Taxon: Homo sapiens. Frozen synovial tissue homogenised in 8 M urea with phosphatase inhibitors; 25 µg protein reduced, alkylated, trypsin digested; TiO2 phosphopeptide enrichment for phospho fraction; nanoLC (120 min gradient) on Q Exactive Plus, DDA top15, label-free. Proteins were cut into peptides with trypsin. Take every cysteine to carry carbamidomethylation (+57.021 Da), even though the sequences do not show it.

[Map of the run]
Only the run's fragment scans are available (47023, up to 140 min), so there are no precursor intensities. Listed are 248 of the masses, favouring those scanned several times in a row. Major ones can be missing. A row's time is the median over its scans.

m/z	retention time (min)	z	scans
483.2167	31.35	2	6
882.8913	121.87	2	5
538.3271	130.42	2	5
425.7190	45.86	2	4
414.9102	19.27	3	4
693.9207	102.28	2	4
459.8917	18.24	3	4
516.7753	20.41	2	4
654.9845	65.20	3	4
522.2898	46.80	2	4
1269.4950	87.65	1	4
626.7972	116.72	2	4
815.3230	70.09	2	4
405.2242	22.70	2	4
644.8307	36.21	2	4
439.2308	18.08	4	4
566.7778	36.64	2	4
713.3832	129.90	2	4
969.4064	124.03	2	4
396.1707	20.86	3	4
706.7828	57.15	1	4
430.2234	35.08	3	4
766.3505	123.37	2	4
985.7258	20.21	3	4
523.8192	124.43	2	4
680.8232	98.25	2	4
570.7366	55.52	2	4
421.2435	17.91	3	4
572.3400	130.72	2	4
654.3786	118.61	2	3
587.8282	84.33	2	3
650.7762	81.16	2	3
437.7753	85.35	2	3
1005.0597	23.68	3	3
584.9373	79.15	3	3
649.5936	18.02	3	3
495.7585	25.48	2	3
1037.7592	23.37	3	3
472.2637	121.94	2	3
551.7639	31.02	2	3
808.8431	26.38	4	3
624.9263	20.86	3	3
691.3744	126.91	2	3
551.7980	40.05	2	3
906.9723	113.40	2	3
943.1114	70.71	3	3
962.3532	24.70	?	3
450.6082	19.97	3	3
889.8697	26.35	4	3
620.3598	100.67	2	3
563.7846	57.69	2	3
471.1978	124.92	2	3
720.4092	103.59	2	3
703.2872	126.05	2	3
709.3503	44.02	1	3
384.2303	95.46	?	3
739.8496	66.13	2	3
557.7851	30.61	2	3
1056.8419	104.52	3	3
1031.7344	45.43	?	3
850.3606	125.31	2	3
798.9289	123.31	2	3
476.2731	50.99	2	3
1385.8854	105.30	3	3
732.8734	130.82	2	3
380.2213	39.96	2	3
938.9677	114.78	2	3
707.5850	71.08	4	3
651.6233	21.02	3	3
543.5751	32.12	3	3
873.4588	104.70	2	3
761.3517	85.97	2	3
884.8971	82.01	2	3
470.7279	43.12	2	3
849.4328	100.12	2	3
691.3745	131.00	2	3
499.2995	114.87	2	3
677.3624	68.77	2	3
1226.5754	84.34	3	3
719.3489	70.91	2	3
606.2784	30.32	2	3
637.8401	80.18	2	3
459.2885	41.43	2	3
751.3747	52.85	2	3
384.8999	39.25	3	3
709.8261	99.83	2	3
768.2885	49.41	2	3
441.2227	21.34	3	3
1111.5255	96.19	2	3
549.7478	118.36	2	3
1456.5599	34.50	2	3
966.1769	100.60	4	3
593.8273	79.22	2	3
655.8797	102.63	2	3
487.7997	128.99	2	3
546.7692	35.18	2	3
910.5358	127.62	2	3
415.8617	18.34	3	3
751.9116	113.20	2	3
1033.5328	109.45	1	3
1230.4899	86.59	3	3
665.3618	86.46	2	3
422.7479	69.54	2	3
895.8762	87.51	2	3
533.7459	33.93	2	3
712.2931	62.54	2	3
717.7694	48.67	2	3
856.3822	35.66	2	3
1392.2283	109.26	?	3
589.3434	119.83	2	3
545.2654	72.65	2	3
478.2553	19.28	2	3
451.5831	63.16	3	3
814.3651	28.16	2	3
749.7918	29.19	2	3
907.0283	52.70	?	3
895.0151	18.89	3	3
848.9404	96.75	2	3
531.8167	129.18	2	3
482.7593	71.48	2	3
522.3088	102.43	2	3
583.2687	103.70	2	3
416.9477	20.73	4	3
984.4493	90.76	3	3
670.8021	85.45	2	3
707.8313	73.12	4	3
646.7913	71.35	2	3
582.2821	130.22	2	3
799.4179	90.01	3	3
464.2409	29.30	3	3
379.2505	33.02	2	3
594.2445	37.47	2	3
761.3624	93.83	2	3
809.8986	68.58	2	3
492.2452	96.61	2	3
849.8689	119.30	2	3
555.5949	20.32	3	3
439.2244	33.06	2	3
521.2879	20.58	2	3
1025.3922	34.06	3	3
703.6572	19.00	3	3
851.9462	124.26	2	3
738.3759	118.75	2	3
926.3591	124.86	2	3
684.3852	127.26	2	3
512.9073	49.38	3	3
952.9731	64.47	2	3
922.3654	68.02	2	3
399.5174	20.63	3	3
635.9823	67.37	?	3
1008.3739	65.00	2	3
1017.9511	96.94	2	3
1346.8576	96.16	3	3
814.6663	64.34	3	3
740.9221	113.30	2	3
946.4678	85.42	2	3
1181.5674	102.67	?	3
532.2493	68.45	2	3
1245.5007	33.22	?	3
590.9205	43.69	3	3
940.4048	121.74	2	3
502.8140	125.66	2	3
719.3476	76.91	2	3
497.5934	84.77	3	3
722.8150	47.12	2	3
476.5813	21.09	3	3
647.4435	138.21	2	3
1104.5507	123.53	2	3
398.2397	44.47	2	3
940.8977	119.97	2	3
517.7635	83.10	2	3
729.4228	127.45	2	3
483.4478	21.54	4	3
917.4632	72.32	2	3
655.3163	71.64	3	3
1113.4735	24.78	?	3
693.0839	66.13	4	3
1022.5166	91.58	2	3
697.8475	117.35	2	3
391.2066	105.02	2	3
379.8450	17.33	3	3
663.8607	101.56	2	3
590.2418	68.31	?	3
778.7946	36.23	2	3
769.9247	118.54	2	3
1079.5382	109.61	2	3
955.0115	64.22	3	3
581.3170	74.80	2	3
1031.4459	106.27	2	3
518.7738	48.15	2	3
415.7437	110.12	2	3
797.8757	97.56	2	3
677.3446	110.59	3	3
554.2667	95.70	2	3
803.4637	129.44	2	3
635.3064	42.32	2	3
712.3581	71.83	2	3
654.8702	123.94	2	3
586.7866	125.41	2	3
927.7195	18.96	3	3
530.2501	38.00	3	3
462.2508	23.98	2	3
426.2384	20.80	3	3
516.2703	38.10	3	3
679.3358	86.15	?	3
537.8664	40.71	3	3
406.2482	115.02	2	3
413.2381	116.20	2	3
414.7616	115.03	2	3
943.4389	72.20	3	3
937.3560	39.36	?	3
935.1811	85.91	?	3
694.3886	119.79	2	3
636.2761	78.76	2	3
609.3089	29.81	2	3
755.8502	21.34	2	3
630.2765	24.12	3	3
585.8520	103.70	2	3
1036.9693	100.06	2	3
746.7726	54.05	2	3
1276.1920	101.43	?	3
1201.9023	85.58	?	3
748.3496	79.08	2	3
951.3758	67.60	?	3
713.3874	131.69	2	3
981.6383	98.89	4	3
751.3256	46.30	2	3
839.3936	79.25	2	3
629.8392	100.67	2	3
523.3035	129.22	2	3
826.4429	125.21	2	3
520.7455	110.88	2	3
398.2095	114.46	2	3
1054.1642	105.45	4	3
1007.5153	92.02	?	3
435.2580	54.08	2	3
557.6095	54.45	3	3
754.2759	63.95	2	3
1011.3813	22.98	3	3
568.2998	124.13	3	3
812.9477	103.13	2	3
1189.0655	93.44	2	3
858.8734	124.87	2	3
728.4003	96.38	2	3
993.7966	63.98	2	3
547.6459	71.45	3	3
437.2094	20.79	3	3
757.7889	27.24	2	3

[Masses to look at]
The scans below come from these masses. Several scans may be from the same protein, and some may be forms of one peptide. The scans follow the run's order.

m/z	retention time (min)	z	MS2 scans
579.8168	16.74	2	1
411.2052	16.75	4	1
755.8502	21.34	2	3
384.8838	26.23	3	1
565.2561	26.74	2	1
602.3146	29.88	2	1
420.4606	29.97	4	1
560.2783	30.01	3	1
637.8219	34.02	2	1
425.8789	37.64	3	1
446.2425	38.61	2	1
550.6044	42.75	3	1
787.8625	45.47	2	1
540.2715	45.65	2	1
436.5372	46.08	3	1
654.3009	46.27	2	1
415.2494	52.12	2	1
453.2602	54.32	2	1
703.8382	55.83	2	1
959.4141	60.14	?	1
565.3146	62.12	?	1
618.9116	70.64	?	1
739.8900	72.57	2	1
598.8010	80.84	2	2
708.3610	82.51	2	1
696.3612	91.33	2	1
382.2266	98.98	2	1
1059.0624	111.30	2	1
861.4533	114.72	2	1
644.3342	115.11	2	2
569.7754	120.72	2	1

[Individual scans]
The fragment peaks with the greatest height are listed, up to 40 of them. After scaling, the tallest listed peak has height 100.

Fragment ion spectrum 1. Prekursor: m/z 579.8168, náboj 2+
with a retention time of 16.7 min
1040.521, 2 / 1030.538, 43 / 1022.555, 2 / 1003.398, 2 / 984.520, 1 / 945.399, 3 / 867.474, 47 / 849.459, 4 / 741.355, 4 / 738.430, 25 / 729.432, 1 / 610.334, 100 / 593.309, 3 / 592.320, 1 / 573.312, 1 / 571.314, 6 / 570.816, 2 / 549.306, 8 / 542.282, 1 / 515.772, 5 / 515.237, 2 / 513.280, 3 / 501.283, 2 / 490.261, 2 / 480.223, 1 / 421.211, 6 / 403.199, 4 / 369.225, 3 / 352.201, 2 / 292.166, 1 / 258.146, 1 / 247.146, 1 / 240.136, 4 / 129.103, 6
Assignments:
610.334 y6+
867.474 y8+
1030.538 y9+
738.430 y7+
549.306 b4+
421.211 b3+
515.772 y9++
240.136 EK-H2O internal
403.199 b3-H2O+
849.459 y8-H2O+
369.225 y3+
513.280 y5+
593.309 y6-NH3+
570.816 prec-H2O++
352.201 y3-NH3+
292.166 b2+
592.320 y6-H2O+
984.520 b9+
258.146 EK internal
Putative peptide: KYEKPGSPPR
Estimated confidence: 99%
Alternatives: nothing close
Protein: Fibronectin (FN1, P02751)

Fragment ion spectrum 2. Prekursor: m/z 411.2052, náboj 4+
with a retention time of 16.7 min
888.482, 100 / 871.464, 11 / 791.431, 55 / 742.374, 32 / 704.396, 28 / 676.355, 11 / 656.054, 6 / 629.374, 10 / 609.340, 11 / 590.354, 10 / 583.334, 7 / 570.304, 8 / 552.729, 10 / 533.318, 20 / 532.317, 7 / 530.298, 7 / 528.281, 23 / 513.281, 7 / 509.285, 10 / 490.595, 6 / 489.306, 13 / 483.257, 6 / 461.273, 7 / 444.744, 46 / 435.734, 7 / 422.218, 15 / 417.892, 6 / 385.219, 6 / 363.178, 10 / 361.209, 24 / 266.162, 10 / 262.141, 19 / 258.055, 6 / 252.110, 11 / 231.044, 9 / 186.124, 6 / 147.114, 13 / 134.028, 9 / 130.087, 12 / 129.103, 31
Assignments:
888.482 y8+
791.431 y7+
444.744 y8++
129.103 y1-H2O+
704.396 y6+
361.209 y3+
528.281 PSNTK internal
262.141 y2+
147.114 y1+
489.306 y4+
130.087 y1-NH3+
871.464 y8-NH3+
266.162 HK internal
590.354 y5+
435.734 y8-H2O++
385.219 y10+++
258.055 b2-NH3+
Putative peptide: CNVDHKPSNTKVDK
Estimated confidence: 99%
Alternatives: nothing close
Protein: Immunoglobulin heavy constant gamma 2 (IGHG2, P01859) (or a close relative)

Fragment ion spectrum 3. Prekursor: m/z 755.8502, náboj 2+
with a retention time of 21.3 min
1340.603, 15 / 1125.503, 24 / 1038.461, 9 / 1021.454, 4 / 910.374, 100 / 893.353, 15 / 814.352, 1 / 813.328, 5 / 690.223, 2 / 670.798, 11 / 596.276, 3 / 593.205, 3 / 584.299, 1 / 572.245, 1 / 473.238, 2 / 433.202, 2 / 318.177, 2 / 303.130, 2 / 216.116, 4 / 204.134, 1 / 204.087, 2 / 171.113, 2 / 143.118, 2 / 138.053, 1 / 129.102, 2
Assignments:
910.374 y8+
1125.503 y10+
1340.603 y12+
893.353 y8-NH3+
670.798 y12++
1038.461 y9+
813.328 y7+
1021.454 y9-NH3+
593.205 PGCYD internal
596.276 y5+
318.177 y3+
143.118 a2+
303.130 SQS internal
171.113 b2+
473.238 b5+
129.102 y1-H2O+
433.202 y4+
584.299 b6-NH3+
204.134 y2+
Putative peptide: AVSQSKPGCYDNGK
Estimated confidence: 99%
Alternatives: nothing close
Protein: Fibronectin (FN1, P02751)

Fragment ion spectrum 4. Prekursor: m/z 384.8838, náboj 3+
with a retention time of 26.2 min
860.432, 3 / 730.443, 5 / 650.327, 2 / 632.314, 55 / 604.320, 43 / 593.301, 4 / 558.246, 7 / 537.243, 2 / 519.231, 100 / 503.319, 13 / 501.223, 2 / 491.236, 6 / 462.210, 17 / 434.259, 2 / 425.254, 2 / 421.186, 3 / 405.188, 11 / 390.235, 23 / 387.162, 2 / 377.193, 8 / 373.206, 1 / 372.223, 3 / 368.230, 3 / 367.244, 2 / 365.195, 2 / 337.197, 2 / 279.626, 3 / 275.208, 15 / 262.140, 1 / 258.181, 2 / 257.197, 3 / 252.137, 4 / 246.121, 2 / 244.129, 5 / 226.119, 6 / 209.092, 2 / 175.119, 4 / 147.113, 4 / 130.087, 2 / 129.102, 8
Assignments:
519.231 b6-H2O+
632.314 b7-H2O+
390.235 y3+
462.210 b5-H2O+
275.208 y2+
503.319 y4+
405.188 b4-H2O+
129.102 y1-H2O+
244.129 N[Deamidated]K internal
730.443 y7+
147.113 y1+
257.197 y2-H2O+
372.223 y3-H2O+
860.432 b9-H2O+
434.259 y8++
650.327 b7+
130.087 y1-NH3+
365.195 HGGL internal
258.181 y2-NH3+
537.243 b6+
373.206 y3-NH3+
Putative peptide: EGVHGGLIN[Deamidated]KK
Estimated confidence: 99%
Alternatives: nothing close
Protein: Profilin-1 (PFN1, P07737)

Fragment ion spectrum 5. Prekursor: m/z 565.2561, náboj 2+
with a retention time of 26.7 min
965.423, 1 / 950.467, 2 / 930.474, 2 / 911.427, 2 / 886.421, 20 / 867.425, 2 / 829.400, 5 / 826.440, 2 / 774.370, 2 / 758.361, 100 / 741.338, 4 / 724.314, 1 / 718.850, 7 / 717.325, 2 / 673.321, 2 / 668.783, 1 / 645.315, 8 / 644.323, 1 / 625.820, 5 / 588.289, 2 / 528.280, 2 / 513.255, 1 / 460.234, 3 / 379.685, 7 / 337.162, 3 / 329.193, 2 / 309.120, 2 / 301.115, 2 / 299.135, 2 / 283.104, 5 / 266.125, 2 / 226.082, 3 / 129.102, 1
Assignments:
758.361 y7+
886.421 y9+
645.315 y6+
379.685 y7++
829.400 y8+
283.104 b3-H2O+
741.338 y7-NH3+
460.234 y4+
226.082 b2-H2O+
301.115 b3+
329.193 y3+
588.289 y5+
299.135 P[Oxidation]GQ internal
Putative peptide: ENGAP[Oxidation]GQMGPR
Estimated confidence: 90%
Alternatives: nothing close
Protein: Collagen alpha-1(I) chain (COL1A1, P02452)

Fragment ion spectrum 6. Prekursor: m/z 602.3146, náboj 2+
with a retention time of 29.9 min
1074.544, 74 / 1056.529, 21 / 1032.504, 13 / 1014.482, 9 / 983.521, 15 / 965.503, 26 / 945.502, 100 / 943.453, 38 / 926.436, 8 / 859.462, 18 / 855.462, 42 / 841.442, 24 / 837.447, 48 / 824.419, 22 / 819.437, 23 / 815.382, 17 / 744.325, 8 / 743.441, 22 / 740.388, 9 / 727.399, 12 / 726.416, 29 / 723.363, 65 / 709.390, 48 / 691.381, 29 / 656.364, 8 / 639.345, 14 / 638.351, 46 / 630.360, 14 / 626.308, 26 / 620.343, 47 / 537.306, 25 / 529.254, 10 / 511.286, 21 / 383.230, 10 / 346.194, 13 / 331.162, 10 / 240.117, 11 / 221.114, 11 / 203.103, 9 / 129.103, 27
Assignments:
837.447 b8-H2O+
709.390 b7-H2O+
638.351 b6-H2O+
855.462 b8+
965.503 b9-H2O+
537.306 b5-H2O+
841.442 y8-H2O+
859.462 y8+
983.521 b9+
639.345 b6-NH3+
727.399 b7+
221.114 y2+
383.230 PLTA internal
331.162 y3-H2O+
203.103 y2-H2O+
656.364 b6+
Putative peptide: ESKPLTAQQTT
Estimated confidence: 99%
Alternatives: nothing close
Protein: Fibronectin (FN1, P02751)

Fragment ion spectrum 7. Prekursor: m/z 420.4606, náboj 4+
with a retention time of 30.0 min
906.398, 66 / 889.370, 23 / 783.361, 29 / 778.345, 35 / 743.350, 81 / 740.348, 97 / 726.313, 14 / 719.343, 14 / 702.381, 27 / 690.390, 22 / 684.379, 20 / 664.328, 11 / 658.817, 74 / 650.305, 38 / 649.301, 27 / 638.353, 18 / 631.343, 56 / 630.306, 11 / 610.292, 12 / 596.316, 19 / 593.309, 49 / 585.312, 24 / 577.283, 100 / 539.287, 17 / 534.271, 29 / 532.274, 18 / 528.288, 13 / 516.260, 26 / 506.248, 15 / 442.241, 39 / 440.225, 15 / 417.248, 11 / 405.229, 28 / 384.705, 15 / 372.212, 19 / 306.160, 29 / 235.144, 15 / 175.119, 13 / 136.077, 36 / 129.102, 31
Assignments:
658.817 y11++
906.398 y7+
442.241 b4-H2O+
650.305 y11-NH3++
136.077 imm Y
778.345 y6+
534.271 y4+
306.160 y2+
405.229 y3+
649.301 y5+
516.260 y4-H2O+
889.370 y7-NH3+
175.119 y1+
610.292 y10++
Putative peptide: YAKPANKQEDEVMR
Estimated confidence: 99%
Alternatives: nothing close
Protein: Actin-related protein 2/3 complex subunit 3 (ARPC3, O15145)

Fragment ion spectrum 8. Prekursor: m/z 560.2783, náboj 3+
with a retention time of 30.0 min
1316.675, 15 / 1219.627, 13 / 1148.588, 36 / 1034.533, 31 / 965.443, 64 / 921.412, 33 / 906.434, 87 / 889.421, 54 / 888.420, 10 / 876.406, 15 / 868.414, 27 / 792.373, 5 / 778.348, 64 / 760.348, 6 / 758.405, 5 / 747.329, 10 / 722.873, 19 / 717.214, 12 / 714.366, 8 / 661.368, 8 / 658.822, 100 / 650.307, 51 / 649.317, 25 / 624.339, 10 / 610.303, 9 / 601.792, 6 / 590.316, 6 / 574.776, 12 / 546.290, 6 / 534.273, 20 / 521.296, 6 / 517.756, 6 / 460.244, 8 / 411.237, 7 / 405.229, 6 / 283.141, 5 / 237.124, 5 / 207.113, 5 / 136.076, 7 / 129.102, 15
The same neutral mass as scan 7, in a different charge state and at about the same time. The peaks in common include scan 7's y3+, y4+, y6+, y10++ and y11++.
Assignments:
658.822 y11++
778.348 y6+
650.307 y11-NH3++
534.273 y4+
722.873 y12++
574.776 y9++
610.303 y10++
714.366 y12-NH3++
136.076 imm Y
411.237 KPAN internal
517.756 y8++
405.229 y3+
207.113 a2+
283.141 PAN internal
Putative peptide: YAKPANKQEDEVMR
Estimated confidence: 99%
Alternatives: nothing close
Protein: Actin-related protein 2/3 complex subunit 3 (ARPC3, O15145)

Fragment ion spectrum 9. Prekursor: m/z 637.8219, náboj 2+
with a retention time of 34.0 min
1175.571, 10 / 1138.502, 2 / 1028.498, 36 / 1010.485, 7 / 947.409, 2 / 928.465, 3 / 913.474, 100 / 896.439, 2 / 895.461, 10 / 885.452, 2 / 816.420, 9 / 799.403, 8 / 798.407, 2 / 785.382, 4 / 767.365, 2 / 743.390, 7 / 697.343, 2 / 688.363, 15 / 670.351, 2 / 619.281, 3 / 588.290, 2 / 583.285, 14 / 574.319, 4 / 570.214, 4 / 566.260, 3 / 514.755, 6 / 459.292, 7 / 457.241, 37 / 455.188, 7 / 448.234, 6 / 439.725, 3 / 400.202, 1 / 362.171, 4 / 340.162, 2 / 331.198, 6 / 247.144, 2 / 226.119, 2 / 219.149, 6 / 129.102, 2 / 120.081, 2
Assignments:
913.474 y8+
457.241 y8++
1028.498 y9+
688.363 y6+
583.285 PQNDK internal
895.461 y8-H2O+
1175.571 y10+
816.420 y7+
799.403 y7-NH3+
455.188 DPQN internal
459.292 y4+
1010.485 y9-H2O+
219.149 a2+
514.755 y9++
331.198 y3+
448.234 y8-H2O++
574.319 y5+
362.171 b3+
247.144 b2+
226.119 PQ internal
798.407 y7-H2O+
120.081 imm F
588.290 y10++
129.102 y1-H2O+
670.351 y6-H2O+
340.162 PQN internal
400.202 y7-NH3++
Putative peptide: VFDPQNDKPSK
Estimated confidence: 99%
Alternatives: nothing close
Protein: Actin-related protein 2/3 complex subunit 3 (ARPC3, O15145)

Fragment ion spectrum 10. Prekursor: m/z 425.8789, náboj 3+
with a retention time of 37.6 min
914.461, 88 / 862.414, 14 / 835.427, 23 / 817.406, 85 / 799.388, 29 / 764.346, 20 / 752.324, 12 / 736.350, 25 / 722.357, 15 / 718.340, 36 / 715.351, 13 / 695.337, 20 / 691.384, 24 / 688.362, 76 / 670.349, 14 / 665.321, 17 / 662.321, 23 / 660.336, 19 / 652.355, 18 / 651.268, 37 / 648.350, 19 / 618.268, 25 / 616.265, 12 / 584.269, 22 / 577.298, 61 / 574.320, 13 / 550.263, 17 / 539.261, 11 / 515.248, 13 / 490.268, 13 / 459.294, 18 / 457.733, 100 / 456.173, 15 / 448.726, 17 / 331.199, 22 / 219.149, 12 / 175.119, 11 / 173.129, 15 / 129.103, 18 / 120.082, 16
Compared with scan 9, this peptide measures about 0.99 Da heavier. The peaks in common include scan 9's y3+, y4+, y5+ and y6+. Shifted by that mass, divided by the ion's charge: scan 9's y7+ to 817.406, y8+ to 914.461, y8++ to 457.733, y9++ to 515.248.
Assignments:
457.733 y8++
914.461 y8+
817.406 y7+
688.362 y6+
584.269 PQ[Deamidated]NDK internal
331.199 y3+
459.294 y4+
129.103 y1-H2O+
448.726 y8-H2O++
120.082 imm F
456.173 DPQ[Deamidated]N internal
670.349 y6-H2O+
515.248 y9++
574.320 y5+
219.149 a2+
Putative peptide: VFDPQ[Deamidated]NDKPSK
Estimated confidence: 98%
Alternatives: nothing close
Protein: Actin-related protein 2/3 complex subunit 3 (ARPC3, O15145)

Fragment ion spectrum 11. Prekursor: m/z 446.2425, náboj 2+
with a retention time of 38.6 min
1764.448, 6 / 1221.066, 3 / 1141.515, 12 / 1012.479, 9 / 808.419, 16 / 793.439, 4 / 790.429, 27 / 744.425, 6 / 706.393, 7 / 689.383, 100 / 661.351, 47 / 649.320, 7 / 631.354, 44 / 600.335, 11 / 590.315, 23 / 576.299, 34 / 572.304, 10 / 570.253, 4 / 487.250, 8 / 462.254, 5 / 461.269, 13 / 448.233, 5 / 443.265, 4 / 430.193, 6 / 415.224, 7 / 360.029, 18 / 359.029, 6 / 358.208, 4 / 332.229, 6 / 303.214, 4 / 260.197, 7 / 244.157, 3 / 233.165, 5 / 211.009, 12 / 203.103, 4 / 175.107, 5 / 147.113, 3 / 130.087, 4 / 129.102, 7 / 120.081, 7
Assignments:
689.383 y6+
576.299 y5+
790.429 y7+
129.102 y1-H2O+
260.197 y2+
430.193 LNSD internal
462.254 y4+
175.107 a2+
203.103 b2+
130.087 y1-NH3+
147.113 y1+
Putative peptide: TTLNSDLK
Estimated confidence: 99%
Alternatives: nothing close
Protein: Apolipoprotein B-100 (APOB, P04114)

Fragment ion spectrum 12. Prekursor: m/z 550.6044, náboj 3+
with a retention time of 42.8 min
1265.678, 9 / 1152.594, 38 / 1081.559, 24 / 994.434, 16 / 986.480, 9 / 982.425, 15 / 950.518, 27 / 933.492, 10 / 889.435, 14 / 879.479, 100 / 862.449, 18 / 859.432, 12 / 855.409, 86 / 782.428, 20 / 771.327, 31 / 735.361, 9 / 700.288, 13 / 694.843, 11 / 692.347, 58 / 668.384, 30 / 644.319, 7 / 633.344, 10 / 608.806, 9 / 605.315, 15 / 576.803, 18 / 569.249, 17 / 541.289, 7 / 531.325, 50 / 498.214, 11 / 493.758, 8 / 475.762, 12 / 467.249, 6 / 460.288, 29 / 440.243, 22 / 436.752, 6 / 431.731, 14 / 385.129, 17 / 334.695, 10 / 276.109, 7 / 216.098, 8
Assignments:
879.479 y8+
531.325 y5+
1152.594 y11+
771.327 b7+
668.384 y6+
460.288 y4+
950.518 y9+
1081.559 y10+
440.243 y8++
782.428 y7+
862.449 y8-NH3+
576.803 y11++
569.249 b5+
385.129 b3+
982.425 b9+
431.731 y8-NH3++
700.288 b6+
475.762 y9++
498.214 b4+
334.695 y6++
633.344 y12++
933.492 y9-NH3+
1265.678 y12+
467.249 y9-NH3++
Putative peptide: SCHLAMAPNHAVVSR
Estimated confidence: 99%
Alternatives: nothing close
Protein: Lactotransferrin (LTF, P02788)

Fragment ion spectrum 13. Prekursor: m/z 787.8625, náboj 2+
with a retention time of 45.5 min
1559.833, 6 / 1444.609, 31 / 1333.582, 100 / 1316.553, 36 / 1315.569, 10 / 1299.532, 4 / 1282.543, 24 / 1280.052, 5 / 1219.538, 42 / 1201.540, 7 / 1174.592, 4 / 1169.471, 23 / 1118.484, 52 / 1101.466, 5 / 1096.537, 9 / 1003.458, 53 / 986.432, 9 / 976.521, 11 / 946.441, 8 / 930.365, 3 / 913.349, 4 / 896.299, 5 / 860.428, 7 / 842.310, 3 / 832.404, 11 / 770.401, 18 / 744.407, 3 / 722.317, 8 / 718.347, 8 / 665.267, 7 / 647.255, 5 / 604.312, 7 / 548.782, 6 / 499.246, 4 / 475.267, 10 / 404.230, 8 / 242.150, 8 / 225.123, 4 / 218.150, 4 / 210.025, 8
Assignments:
1333.582 y12+
1003.458 y9+
1118.484 y10+
1219.538 y11+
1316.553 y12-NH3+
1444.609 y13-NH3+
832.404 y7+
475.267 y4+
1315.569 y12-H2O+
986.432 y9-NH3+
404.230 y3+
946.441 y8+
722.317 y13-H2O++
242.150 b2+
718.347 y6+
1201.540 y11-H2O+
604.312 y5+
1101.466 y10-NH3+
218.150 y2+
225.123 b2-NH3+
Putative peptide: LQNTDGNNNEAWAK
Estimated confidence: 90%
Alternatives: IQNTDGNNNEAWAK (confidence 10%)
These differ only by I and L, which have the same mass.
Protein: Lactotransferrin (LTF, P02788)

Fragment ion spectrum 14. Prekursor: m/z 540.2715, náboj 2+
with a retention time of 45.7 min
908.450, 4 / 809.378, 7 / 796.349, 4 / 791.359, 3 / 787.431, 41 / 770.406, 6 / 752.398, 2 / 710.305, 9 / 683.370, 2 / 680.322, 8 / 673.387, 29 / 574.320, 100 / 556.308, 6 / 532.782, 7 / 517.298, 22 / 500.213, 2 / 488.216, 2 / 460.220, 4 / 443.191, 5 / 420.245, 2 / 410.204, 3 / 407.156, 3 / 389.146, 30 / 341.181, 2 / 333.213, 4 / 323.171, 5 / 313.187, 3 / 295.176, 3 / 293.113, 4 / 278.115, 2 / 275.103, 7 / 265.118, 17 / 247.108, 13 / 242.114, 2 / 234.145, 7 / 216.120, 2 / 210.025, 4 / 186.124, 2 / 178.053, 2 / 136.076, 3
Assignments:
574.320 y6+
787.431 y8+
389.146 b3-H2O+
673.387 y7+
517.298 y5+
265.118 a2+
275.103 b2-H2O+
234.145 y2+
770.406 y8-NH3+
556.308 y6-H2O+
333.213 y3+
293.113 b2+
407.156 b3+
136.076 imm Y
341.181 VGPS internal
420.245 y4+
488.216 b4-H2O+
278.115 YN internal
242.114 GPS internal
Putative peptide: Q[Deamidated]YNVGPSVSK
Estimated confidence: 99%
Alternatives: nothing close
Protein: Fibronectin (FN1, P02751)

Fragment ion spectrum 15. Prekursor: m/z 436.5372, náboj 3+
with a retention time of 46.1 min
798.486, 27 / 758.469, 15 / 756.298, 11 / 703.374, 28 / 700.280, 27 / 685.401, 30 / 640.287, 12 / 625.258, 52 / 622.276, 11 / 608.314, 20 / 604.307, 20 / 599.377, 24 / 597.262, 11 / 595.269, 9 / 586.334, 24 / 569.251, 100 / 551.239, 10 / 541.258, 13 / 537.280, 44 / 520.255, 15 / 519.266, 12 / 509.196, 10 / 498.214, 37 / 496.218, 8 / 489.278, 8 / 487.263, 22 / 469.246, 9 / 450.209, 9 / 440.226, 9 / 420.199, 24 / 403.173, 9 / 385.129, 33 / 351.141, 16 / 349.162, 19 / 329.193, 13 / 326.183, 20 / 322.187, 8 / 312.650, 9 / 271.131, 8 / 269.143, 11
Against scan 12, this peptide measures about 342.20 Da lighter. The peaks in common include that scan's b3+, b4+ and b5+. Moved by the same mass, divided by the ion's charge: scan 12's y6+ to 326.183 (y3+ here), y7+ to 440.226 (y4+ here), y8+ to 537.280 (y5+ here), y8++ to 269.143 (y5++ here), y9+ to 608.314 (y6+ here).
Assignments:
569.251 b5+
537.280 y5+
498.214 b4+
385.129 b3+
420.199 APNH internal
608.314 y6+
326.183 y3+
349.162 PNH internal
520.255 y5-NH3+
541.258 a5+
269.143 y5++
551.239 b5-H2O+
440.226 y4+
322.187 HLA internal
Putative peptide: SCHLAMAPNHAV
Estimated confidence: 99%
Alternatives: nothing close
Protein: Lactotransferrin (LTF, P02788)

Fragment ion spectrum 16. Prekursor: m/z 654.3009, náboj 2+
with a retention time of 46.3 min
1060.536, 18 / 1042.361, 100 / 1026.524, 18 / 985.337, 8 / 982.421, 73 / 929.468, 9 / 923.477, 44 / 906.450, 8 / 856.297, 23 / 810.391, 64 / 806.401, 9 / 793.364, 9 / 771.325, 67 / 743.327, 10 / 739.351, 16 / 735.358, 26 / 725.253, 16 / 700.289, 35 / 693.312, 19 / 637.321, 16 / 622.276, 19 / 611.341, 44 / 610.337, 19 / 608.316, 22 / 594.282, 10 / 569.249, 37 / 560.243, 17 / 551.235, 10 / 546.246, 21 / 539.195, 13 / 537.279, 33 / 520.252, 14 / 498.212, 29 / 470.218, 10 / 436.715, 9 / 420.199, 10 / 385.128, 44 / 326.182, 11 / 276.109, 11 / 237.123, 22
The same neutral mass as scan 15, at another charge and at about the same time. Recurring here: scan 15's b3+, b4+, b5+, y3+, y5+ and y6+.
Assignments:
982.421 b9+
771.325 b7+
810.391 y8+
385.128 b3+
923.477 y9+
569.249 b5+
700.289 b6+
537.279 y5+
498.212 b4+
608.316 y6+
1060.536 y10+
560.243 b10++
739.351 y7+
520.252 y5-NH3+
326.182 y3+
420.199 APNH internal
551.235 b5-H2O+
470.218 a4+
743.327 a7+
793.364 y8-NH3+
906.450 y9-NH3+
Putative peptide: SCHLAMAPNHAV
Estimated confidence: 99%
Alternatives: nothing close
Protein: Lactotransferrin (LTF, P02788)

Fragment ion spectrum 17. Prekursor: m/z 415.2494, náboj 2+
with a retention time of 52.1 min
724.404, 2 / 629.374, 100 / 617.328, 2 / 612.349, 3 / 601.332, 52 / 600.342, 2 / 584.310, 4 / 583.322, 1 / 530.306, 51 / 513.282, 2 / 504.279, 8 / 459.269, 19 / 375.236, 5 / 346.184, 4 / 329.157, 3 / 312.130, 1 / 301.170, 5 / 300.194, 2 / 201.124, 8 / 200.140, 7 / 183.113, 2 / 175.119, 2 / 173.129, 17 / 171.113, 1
Assignments:
629.374 y6+
530.306 y5+
459.269 y4+
173.129 a2+
201.124 b2+
346.184 y3+
329.157 y3-NH3+
612.349 y6-NH3+
175.119 y1+
513.282 y5-NH3+
183.113 b2-H2O+
300.194 b3+
171.113 VA internal
Putative peptide: SIVALNGR
Estimated confidence: 99%
Alternatives: nothing close
Protein: Fibronectin (FN1, P02751)

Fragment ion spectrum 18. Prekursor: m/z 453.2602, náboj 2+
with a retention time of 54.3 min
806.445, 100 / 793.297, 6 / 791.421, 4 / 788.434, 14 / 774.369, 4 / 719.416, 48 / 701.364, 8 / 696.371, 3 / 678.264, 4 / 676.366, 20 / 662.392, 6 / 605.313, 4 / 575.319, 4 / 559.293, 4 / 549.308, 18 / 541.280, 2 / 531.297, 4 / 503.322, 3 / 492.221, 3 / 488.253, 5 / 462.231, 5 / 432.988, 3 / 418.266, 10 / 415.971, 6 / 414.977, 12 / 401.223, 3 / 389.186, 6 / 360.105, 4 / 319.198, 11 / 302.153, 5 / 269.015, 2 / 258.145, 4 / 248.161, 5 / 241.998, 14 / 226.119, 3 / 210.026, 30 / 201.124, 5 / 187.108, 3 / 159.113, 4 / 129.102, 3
Assignments:
806.445 y8+
719.416 y7+
549.308 y5+
788.434 y8-H2O+
319.198 y3+
418.266 y4+
662.392 y6+
389.186 SGLM internal
488.253 b5+
201.124 y4-NH3++
302.153 GLM internal
248.161 y2+
258.145 SGL internal
531.297 y5-H2O+
159.113 a2+
187.108 b2+
401.223 GLMV internal
129.102 y1-H2O+
226.119 b3-H2O+
Putative peptide: VSGLMVATK
Estimated confidence: 99%
Alternatives: nothing close
Protein: Fibronectin (FN1, P02751)

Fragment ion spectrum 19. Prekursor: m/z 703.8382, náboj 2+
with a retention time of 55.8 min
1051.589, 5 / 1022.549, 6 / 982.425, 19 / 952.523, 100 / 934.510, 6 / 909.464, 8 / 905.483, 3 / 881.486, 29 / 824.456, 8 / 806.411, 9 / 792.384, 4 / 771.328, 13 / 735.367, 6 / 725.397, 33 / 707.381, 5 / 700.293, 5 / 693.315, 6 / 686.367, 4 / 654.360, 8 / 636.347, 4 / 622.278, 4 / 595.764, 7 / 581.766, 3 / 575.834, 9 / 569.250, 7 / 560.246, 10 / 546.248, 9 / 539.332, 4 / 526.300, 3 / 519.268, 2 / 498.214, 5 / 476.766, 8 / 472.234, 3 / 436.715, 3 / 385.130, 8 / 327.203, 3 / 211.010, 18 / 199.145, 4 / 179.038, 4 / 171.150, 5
Relative to scan 15, this peptide measures about 99.07 Da heavier. Recurring here: that scan's b3+, b4+ and b5+. Shifted by that mass: that scan's y5+ to 636.347 (y6+ here), y6+ to 707.381 (y7+ here).
Assignments:
982.425 b9+
771.328 b7+
560.246 b10++
909.464 y9+
385.130 b3+
595.764 b11++
569.250 b5+
1022.549 y10+
707.381 y7+
700.293 b6+
498.214 b4+
636.347 y6+
199.145 y2-H2O+
519.268 PNHAV internal
Putative peptide: SCHLAMAPNHAVV
Estimated confidence: 99%
Alternatives: nothing close
Protein: Lactotransferrin (LTF, P02788)

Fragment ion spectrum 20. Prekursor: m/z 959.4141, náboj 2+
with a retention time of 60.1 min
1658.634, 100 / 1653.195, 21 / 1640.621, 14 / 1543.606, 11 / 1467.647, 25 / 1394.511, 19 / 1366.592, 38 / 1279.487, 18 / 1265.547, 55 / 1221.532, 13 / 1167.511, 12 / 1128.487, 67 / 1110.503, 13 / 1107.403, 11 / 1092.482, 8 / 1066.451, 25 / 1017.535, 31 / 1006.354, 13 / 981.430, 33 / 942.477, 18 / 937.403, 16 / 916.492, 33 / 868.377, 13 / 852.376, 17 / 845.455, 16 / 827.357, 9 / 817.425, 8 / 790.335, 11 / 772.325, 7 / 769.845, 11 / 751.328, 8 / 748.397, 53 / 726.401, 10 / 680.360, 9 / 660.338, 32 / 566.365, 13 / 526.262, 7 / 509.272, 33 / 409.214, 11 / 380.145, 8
Assignments:
1658.634 b14+
1128.487 y9+
1265.547 y10+
1366.592 y11+
981.430 y8+
1066.451 b9+
1467.647 y12+
852.376 y7+
937.403 b8+
1640.621 b14-H2O+
1167.511 b10+
790.335 b7+
1543.606 b13+
769.845 y13++
827.357 y14++
751.328 y6+
380.145 b3+
772.325 b7-H2O+
Putative peptide: TYDATTHFETTCDDIK
Estimated confidence: 99%
Alternatives: nothing close
Protein: Rab GDP dissociation inhibitor beta (GDI2, P50395)

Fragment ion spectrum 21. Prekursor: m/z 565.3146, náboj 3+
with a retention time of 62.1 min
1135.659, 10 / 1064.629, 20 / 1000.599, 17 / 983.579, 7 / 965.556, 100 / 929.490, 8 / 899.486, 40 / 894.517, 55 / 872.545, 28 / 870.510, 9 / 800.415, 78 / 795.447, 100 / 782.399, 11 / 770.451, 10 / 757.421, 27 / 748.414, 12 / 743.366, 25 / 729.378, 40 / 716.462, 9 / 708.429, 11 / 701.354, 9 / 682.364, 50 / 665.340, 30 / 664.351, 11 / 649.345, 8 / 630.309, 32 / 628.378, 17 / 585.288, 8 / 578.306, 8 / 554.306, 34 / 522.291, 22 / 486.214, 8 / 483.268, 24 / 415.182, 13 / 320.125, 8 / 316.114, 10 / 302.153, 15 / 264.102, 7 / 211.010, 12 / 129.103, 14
Assignments:
965.556 y9+
795.447 y7+
800.415 b8+
894.517 y8+
682.364 y6+
899.486 b9+
729.378 b7+
554.306 y5+
630.309 b6+
665.340 y6-NH3+
483.268 y4+
1064.629 y10+
129.103 y1-H2O+
415.182 VDEA internal
782.399 b8-H2O+
316.114 DEA internal
1135.659 y11+
Putative peptide: SKVDEAVAVLQAHQAK
Estimated confidence: 99%
Alternatives: nothing close
Protein: Polyadenylate-binding protein 1 (PABPC1, P11940) (or a close relative)

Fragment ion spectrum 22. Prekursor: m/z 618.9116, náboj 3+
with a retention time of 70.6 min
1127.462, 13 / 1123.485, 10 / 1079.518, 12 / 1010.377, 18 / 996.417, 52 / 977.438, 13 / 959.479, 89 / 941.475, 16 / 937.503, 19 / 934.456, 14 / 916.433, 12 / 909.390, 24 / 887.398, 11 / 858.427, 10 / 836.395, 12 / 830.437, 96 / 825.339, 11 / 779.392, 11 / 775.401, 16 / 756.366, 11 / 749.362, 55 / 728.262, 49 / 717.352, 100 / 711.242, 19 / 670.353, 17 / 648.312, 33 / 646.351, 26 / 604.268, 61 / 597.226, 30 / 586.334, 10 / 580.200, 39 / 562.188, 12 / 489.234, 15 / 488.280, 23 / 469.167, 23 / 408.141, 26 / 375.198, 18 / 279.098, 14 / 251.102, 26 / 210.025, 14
Assignments:
749.362 y7+
996.417 y9+
728.262 b7+
580.200 b6-NH3+
648.312 y6+
597.226 b6+
909.390 y8+
469.167 b5+
488.280 y5+
711.242 b7-NH3+
375.198 y4+
1127.462 y10+
Putative peptide: [Gln->pyro-Glu]-QGENGQMMSCTCLGNGK
Estimated confidence: 99%
Alternatives: nothing close
Protein: Fibronectin (FN1, P02751)

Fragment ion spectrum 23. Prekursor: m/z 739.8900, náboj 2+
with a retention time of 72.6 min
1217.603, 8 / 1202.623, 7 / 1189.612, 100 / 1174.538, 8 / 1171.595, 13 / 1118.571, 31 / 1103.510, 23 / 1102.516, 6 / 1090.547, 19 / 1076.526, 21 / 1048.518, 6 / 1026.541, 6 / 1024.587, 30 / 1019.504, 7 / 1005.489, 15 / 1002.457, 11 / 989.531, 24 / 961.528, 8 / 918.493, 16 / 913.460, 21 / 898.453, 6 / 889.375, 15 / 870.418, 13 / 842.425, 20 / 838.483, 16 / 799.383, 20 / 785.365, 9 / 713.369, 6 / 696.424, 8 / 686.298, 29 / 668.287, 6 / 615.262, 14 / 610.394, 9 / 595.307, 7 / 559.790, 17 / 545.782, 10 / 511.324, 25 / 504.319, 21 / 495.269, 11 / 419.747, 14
Assignments:
1189.612 b11+
1118.571 b10+
989.531 b9+
504.319 b4+
559.790 b10++
918.493 b8+
615.262 PSTEAE internal
1171.595 b11-H2O+
495.269 b9++
961.528 a9+
595.307 b11++
1202.623 y12+
Putative peptide: IYKVPSTEAEALAS
Estimated confidence: 90%
Alternatives: nothing close
Protein: Rab GDP dissociation inhibitor beta (GDI2, P50395)

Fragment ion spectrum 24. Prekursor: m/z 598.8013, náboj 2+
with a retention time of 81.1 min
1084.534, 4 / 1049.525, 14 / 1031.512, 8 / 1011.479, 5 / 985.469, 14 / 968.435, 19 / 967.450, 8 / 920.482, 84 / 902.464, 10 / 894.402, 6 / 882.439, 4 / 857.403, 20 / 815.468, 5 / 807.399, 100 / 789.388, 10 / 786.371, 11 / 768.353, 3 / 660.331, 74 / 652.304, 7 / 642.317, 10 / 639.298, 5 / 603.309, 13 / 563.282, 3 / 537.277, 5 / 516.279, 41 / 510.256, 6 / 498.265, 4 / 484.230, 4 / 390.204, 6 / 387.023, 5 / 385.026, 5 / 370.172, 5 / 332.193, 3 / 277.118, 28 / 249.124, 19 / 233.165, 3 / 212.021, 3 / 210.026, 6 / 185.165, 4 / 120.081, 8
Assignments:
807.399 y8+
920.482 y9+
660.331 y7+
516.279 y5+
277.118 b2+
249.124 a2+
1049.525 y10+
603.309 y6+
789.388 y8-H2O+
642.317 y7-H2O+
1031.512 y10-H2O+
120.081 imm F
390.204 b3+
370.172 PSGQ internal
498.265 y5-H2O+
332.193 y3+
Putative peptide: FQ[Deamidated]LFGSPSGQK
Estimated confidence: 99%
Alternatives: nothing close
Protein: Lactotransferrin (LTF, P02788)

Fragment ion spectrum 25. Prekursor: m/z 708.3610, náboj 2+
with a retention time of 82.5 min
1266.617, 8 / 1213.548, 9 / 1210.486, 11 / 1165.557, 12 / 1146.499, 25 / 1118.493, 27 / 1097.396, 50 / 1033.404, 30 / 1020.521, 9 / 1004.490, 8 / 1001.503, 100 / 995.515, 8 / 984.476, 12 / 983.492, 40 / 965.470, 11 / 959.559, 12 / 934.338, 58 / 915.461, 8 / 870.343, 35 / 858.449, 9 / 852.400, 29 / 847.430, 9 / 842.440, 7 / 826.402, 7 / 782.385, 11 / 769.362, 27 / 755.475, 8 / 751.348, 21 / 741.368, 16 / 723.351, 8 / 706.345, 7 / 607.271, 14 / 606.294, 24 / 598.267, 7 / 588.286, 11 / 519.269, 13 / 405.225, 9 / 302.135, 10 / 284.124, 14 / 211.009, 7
Assignments:
1001.503 y9+
983.492 y9-H2O+
606.294 PGHLNS internal
284.124 b3-H2O+
519.269 PGHLN internal
1165.557 b11-H2O+
984.476 y9-NH3+
302.135 b3+
405.225 IPGH internal
847.430 y7+
1266.617 b12-H2O+
915.461 b9-H2O+
706.345 b7+
Putative peptide: EATIPGHLNSYTI
Estimated confidence: 90%
Alternatives: nothing close
Protein: Fibronectin (FN1, P02751)

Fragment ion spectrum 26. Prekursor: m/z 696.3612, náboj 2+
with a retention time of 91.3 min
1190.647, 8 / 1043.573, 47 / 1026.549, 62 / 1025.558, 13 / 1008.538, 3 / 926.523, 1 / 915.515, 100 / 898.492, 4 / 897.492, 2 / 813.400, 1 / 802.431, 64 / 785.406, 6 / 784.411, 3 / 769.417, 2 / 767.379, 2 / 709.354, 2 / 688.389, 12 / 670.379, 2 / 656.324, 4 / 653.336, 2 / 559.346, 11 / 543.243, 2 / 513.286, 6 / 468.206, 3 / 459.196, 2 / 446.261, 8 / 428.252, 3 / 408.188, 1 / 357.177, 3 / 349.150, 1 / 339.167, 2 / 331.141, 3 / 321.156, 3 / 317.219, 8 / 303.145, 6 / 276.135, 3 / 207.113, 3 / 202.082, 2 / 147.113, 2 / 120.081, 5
Assignments:
915.515 y8+
802.431 y7+
1026.549 y9-NH3+
1043.573 y9+
1025.558 y9-H2O+
688.389 y6+
559.346 y5+
446.261 y4+
317.219 y3+
1190.647 y10+
513.286 y9-H2O++
785.406 y7-NH3+
120.081 imm F
898.492 y8-NH3+
276.135 FQ internal
321.156 a4+
428.252 y4-H2O+
357.177 LNE internal
331.141 b4-H2O+
670.379 y6-H2O+
202.082 b3+
459.196 b5-H2O+
147.113 y1+
339.167 LNE-H2O internal
349.150 b4+
Putative peptide: GGSFQLNELQ[Deamidated]GLK
Estimated confidence: 99%
Alternatives: nothing close
Protein: Lactotransferrin (LTF, P02788)

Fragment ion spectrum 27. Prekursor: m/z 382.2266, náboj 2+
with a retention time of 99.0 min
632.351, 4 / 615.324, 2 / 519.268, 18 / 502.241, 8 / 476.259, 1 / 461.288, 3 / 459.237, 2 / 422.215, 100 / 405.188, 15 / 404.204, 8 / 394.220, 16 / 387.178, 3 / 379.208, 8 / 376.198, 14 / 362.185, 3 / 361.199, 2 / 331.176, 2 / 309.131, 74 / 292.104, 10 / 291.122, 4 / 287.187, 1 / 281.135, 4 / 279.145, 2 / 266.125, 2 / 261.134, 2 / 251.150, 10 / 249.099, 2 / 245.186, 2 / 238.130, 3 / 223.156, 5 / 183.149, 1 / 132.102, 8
Assignments:
422.215 b4+
519.268 b5+
394.220 a4+
405.188 b4-NH3+
502.241 b5-NH3+
404.204 b4-H2O+
132.102 y1+
632.351 b6+
615.324 b6-NH3+
245.186 y2+
Putative peptide: VHANPLL
Estimated confidence: 80%
Alternatives: something unlisted (confidence 20%)
Protein: Apolipoprotein B-100 (APOB, P04114), if the peptide is right

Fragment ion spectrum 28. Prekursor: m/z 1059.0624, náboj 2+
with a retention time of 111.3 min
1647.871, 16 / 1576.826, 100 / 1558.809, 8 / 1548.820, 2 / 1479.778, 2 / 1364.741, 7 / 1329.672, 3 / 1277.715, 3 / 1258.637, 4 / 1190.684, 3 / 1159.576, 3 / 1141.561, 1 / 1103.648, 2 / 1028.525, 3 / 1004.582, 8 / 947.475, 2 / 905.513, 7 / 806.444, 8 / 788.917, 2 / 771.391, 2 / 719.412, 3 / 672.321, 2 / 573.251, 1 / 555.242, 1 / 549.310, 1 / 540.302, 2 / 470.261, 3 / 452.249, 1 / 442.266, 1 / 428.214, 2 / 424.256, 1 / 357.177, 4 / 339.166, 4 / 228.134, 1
Compared with scan 18, this peptide measures about 1211.60 Da heavier. Shared peaks include scan 18's y5+, y7+ and y8+.
Assignments:
1576.826 y16+
1647.871 y17+
1004.582 y10+
806.444 y8+
1558.809 y16-H2O+
1364.741 y14+
905.513 y9+
357.177 b3+
339.166 b3-H2O+
1190.684 y12+
1277.715 y13+
719.412 y7+
470.261 b4+
1479.778 y15+
1103.648 y11+
788.917 y16++
549.310 y5+
452.249 b4-H2O+
573.251 PDSSSV internal
228.134 IN internal
442.266 a4+
Putative peptide: EINLAPDSSSVVVSGLMVATK
Estimated confidence: 99%
Alternatives: nothing close
Protein: Fibronectin (FN1, P02751)

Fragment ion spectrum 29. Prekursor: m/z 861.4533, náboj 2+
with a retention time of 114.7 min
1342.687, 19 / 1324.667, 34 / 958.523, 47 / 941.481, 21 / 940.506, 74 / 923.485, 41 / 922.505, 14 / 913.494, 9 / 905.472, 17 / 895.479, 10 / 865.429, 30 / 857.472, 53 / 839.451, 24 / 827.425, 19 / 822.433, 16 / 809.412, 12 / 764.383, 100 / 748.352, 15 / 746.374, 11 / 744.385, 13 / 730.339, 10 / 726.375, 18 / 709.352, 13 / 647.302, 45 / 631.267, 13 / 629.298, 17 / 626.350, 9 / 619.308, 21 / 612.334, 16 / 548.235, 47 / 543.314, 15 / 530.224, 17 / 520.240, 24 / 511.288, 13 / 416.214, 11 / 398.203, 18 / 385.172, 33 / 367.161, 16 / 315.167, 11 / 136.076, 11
Assignments:
764.383 y7+
940.506 b9-H2O+
857.472 b8+
548.235 PGTEY internal
958.523 b9+
647.302 PGTEYV internal
1324.667 b13-H2O+
385.172 PGTE internal
865.429 y8+
1342.687 b13+
398.203 b4-H2O+
726.375 b7-H2O+
612.334 b6-H2O+
511.288 b5-H2O+
744.385 b7+
416.214 b4+
315.167 b3+
136.076 imm Y
746.374 y7-H2O+
Putative peptide: NSITLTNLTPGTEYVV
Estimated confidence: 90%
Alternatives: nothing close
Protein: Fibronectin (FN1, P02751)

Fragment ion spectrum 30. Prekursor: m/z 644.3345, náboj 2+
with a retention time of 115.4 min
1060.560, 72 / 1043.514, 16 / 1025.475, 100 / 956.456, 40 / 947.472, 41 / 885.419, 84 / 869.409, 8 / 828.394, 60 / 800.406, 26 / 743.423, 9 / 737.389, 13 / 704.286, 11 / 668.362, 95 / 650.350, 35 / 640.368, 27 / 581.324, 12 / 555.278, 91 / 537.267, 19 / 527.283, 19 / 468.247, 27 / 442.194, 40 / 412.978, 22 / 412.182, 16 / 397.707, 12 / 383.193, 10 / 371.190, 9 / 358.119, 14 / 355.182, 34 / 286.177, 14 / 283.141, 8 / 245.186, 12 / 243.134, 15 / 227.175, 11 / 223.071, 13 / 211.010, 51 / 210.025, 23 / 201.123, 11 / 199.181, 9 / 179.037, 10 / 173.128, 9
Assignments:
1025.475 b10-H2O+
668.362 b6+
555.278 b5+
885.419 b8+
828.394 b7+
956.456 b9+
442.194 b4+
650.350 b6-H2O+
468.247 PQEL internal
640.368 a6+
527.283 a5+
537.267 b5-H2O+
243.134 EL internal
245.186 y2+
227.175 y2-H2O+
201.123 SL internal
173.128 SL-CO internal
371.190 QEL internal
Putative peptide: SPQELLCGASLI
Estimated confidence: 99%
Alternatives: nothing close
Protein: Prothrombin (F2, P00734)

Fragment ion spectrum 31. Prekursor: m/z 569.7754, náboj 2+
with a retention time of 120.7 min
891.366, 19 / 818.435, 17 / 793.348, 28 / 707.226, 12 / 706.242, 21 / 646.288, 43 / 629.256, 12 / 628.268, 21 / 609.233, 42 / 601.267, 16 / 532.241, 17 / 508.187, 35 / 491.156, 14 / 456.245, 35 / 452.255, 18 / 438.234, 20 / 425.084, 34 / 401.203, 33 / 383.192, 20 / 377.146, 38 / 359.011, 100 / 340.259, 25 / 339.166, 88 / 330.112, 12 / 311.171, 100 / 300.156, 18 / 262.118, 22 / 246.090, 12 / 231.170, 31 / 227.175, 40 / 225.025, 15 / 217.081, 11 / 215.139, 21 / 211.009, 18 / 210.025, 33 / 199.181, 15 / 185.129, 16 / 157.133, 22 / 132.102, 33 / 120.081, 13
Assignments:
646.288 b6+
377.146 NFD internal
508.187 MNFD internal
132.102 y1+
401.203 b4+
231.170 y2+
793.348 b7+
157.133 a2+
383.192 b4-H2O+
300.156 b3+
532.241 b5+
185.129 b2+
120.081 imm F
629.256 b6-NH3+
Putative peptide: ALDTMNFDVI
Estimated confidence: 99%
Alternatives: nothing close
Protein: Polyadenylate-binding protein 1 (PABPC1, P11940) (or a close relative)

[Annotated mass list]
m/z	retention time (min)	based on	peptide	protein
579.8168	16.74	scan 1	KYEKPGSPPR	FN1
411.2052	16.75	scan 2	CNVDHKPSNTKVDK	IGHG2 (or a close relative)
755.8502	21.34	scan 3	AVSQSKPGCYDNGK	FN1
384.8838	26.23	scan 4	EGVHGGLIN[Deamidated]KK	PFN1
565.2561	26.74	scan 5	ENGAP[Oxidation]GQMGPR	COL1A1
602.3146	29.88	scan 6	ESKPLTAQQTT	FN1
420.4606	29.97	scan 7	YAKPANKQEDEVMR	ARPC3
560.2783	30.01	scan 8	YAKPANKQEDEVMR	ARPC3
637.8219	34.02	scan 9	VFDPQNDKPSK	ARPC3
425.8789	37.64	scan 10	VFDPQ[Deamidated]NDKPSK	ARPC3
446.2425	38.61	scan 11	TTLNSDLK	APOB
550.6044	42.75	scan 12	SCHLAMAPNHAVVSR	LTF
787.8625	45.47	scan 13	LQNTDGNNNEAWAK	LTF
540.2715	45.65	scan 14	Q[Deamidated]YNVGPSVSK	FN1
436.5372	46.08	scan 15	SCHLAMAPNHAV	LTF
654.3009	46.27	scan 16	SCHLAMAPNHAV	LTF
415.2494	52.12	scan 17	SIVALNGR	FN1
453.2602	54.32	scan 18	VSGLMVATK	FN1
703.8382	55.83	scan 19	SCHLAMAPNHAVV	LTF
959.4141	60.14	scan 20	TYDATTHFETTCDDIK	GDI2
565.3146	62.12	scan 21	SKVDEAVAVLQAHQAK	PABPC1 (or a close relative)
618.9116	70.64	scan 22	[Gln->pyro-Glu]-QGENGQMMSCTCLGNGK	FN1
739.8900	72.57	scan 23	IYKVPSTEAEALAS	GDI2
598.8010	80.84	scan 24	FQ[Deamidated]LFGSPSGQK	LTF
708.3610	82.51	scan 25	EATIPGHLNSYTI	FN1
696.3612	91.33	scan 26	GGSFQLNELQ[Deamidated]GLK	LTF
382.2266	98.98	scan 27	VHANPLL (uncertain)	APOB, if the peptide is right
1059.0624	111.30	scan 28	EINLAPDSSSVVVSGLMVATK	FN1
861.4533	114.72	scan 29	NSITLTNLTPGTEYVV	FN1
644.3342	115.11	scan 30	SPQELLCGASLI	F2
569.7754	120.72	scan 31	ALDTMNFDVI	PABPC1 (or a close relative)

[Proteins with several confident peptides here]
- Scans 1, 3, 6, 14, 17, 18, 22, 25, 28 and 29: 10 peptides of Fibronectin (FN1, P02751). These scans cover residues 44-57, 656-668, 985-995, 1041-1050, 1502-1525, 1858-1878, 2027-2036 and 2358-2374 of its 2477 residues.
- Scans 7, 8, 9 and 10: 2 peptides of Actin-related protein 2/3 complex subunit 3 (ARPC3, O15145). These scans cover residues 117-130 and 148-158 of its 178 residues.
- Scans 12, 13, 15, 16, 19, 24 and 26: 6 peptides of Lactotransferrin (LTF, P02788). These scans cover residues 120-132, 305-315, 570-583 and 607-621 of its 710 residues.
- Scans 20 and 23: 2 peptides of Rab GDP dissociation inhibitor beta (GDI2, P50395). These scans cover residues 116-129 and 403-418 of its 445 residues.
- Scans 21 and 31: 2 peptides of Polyadenylate-binding protein 1 (PABPC1, P11940). These scans cover residues 68-77 and 605-620 of its 636 residues. Each could also come from a close relative.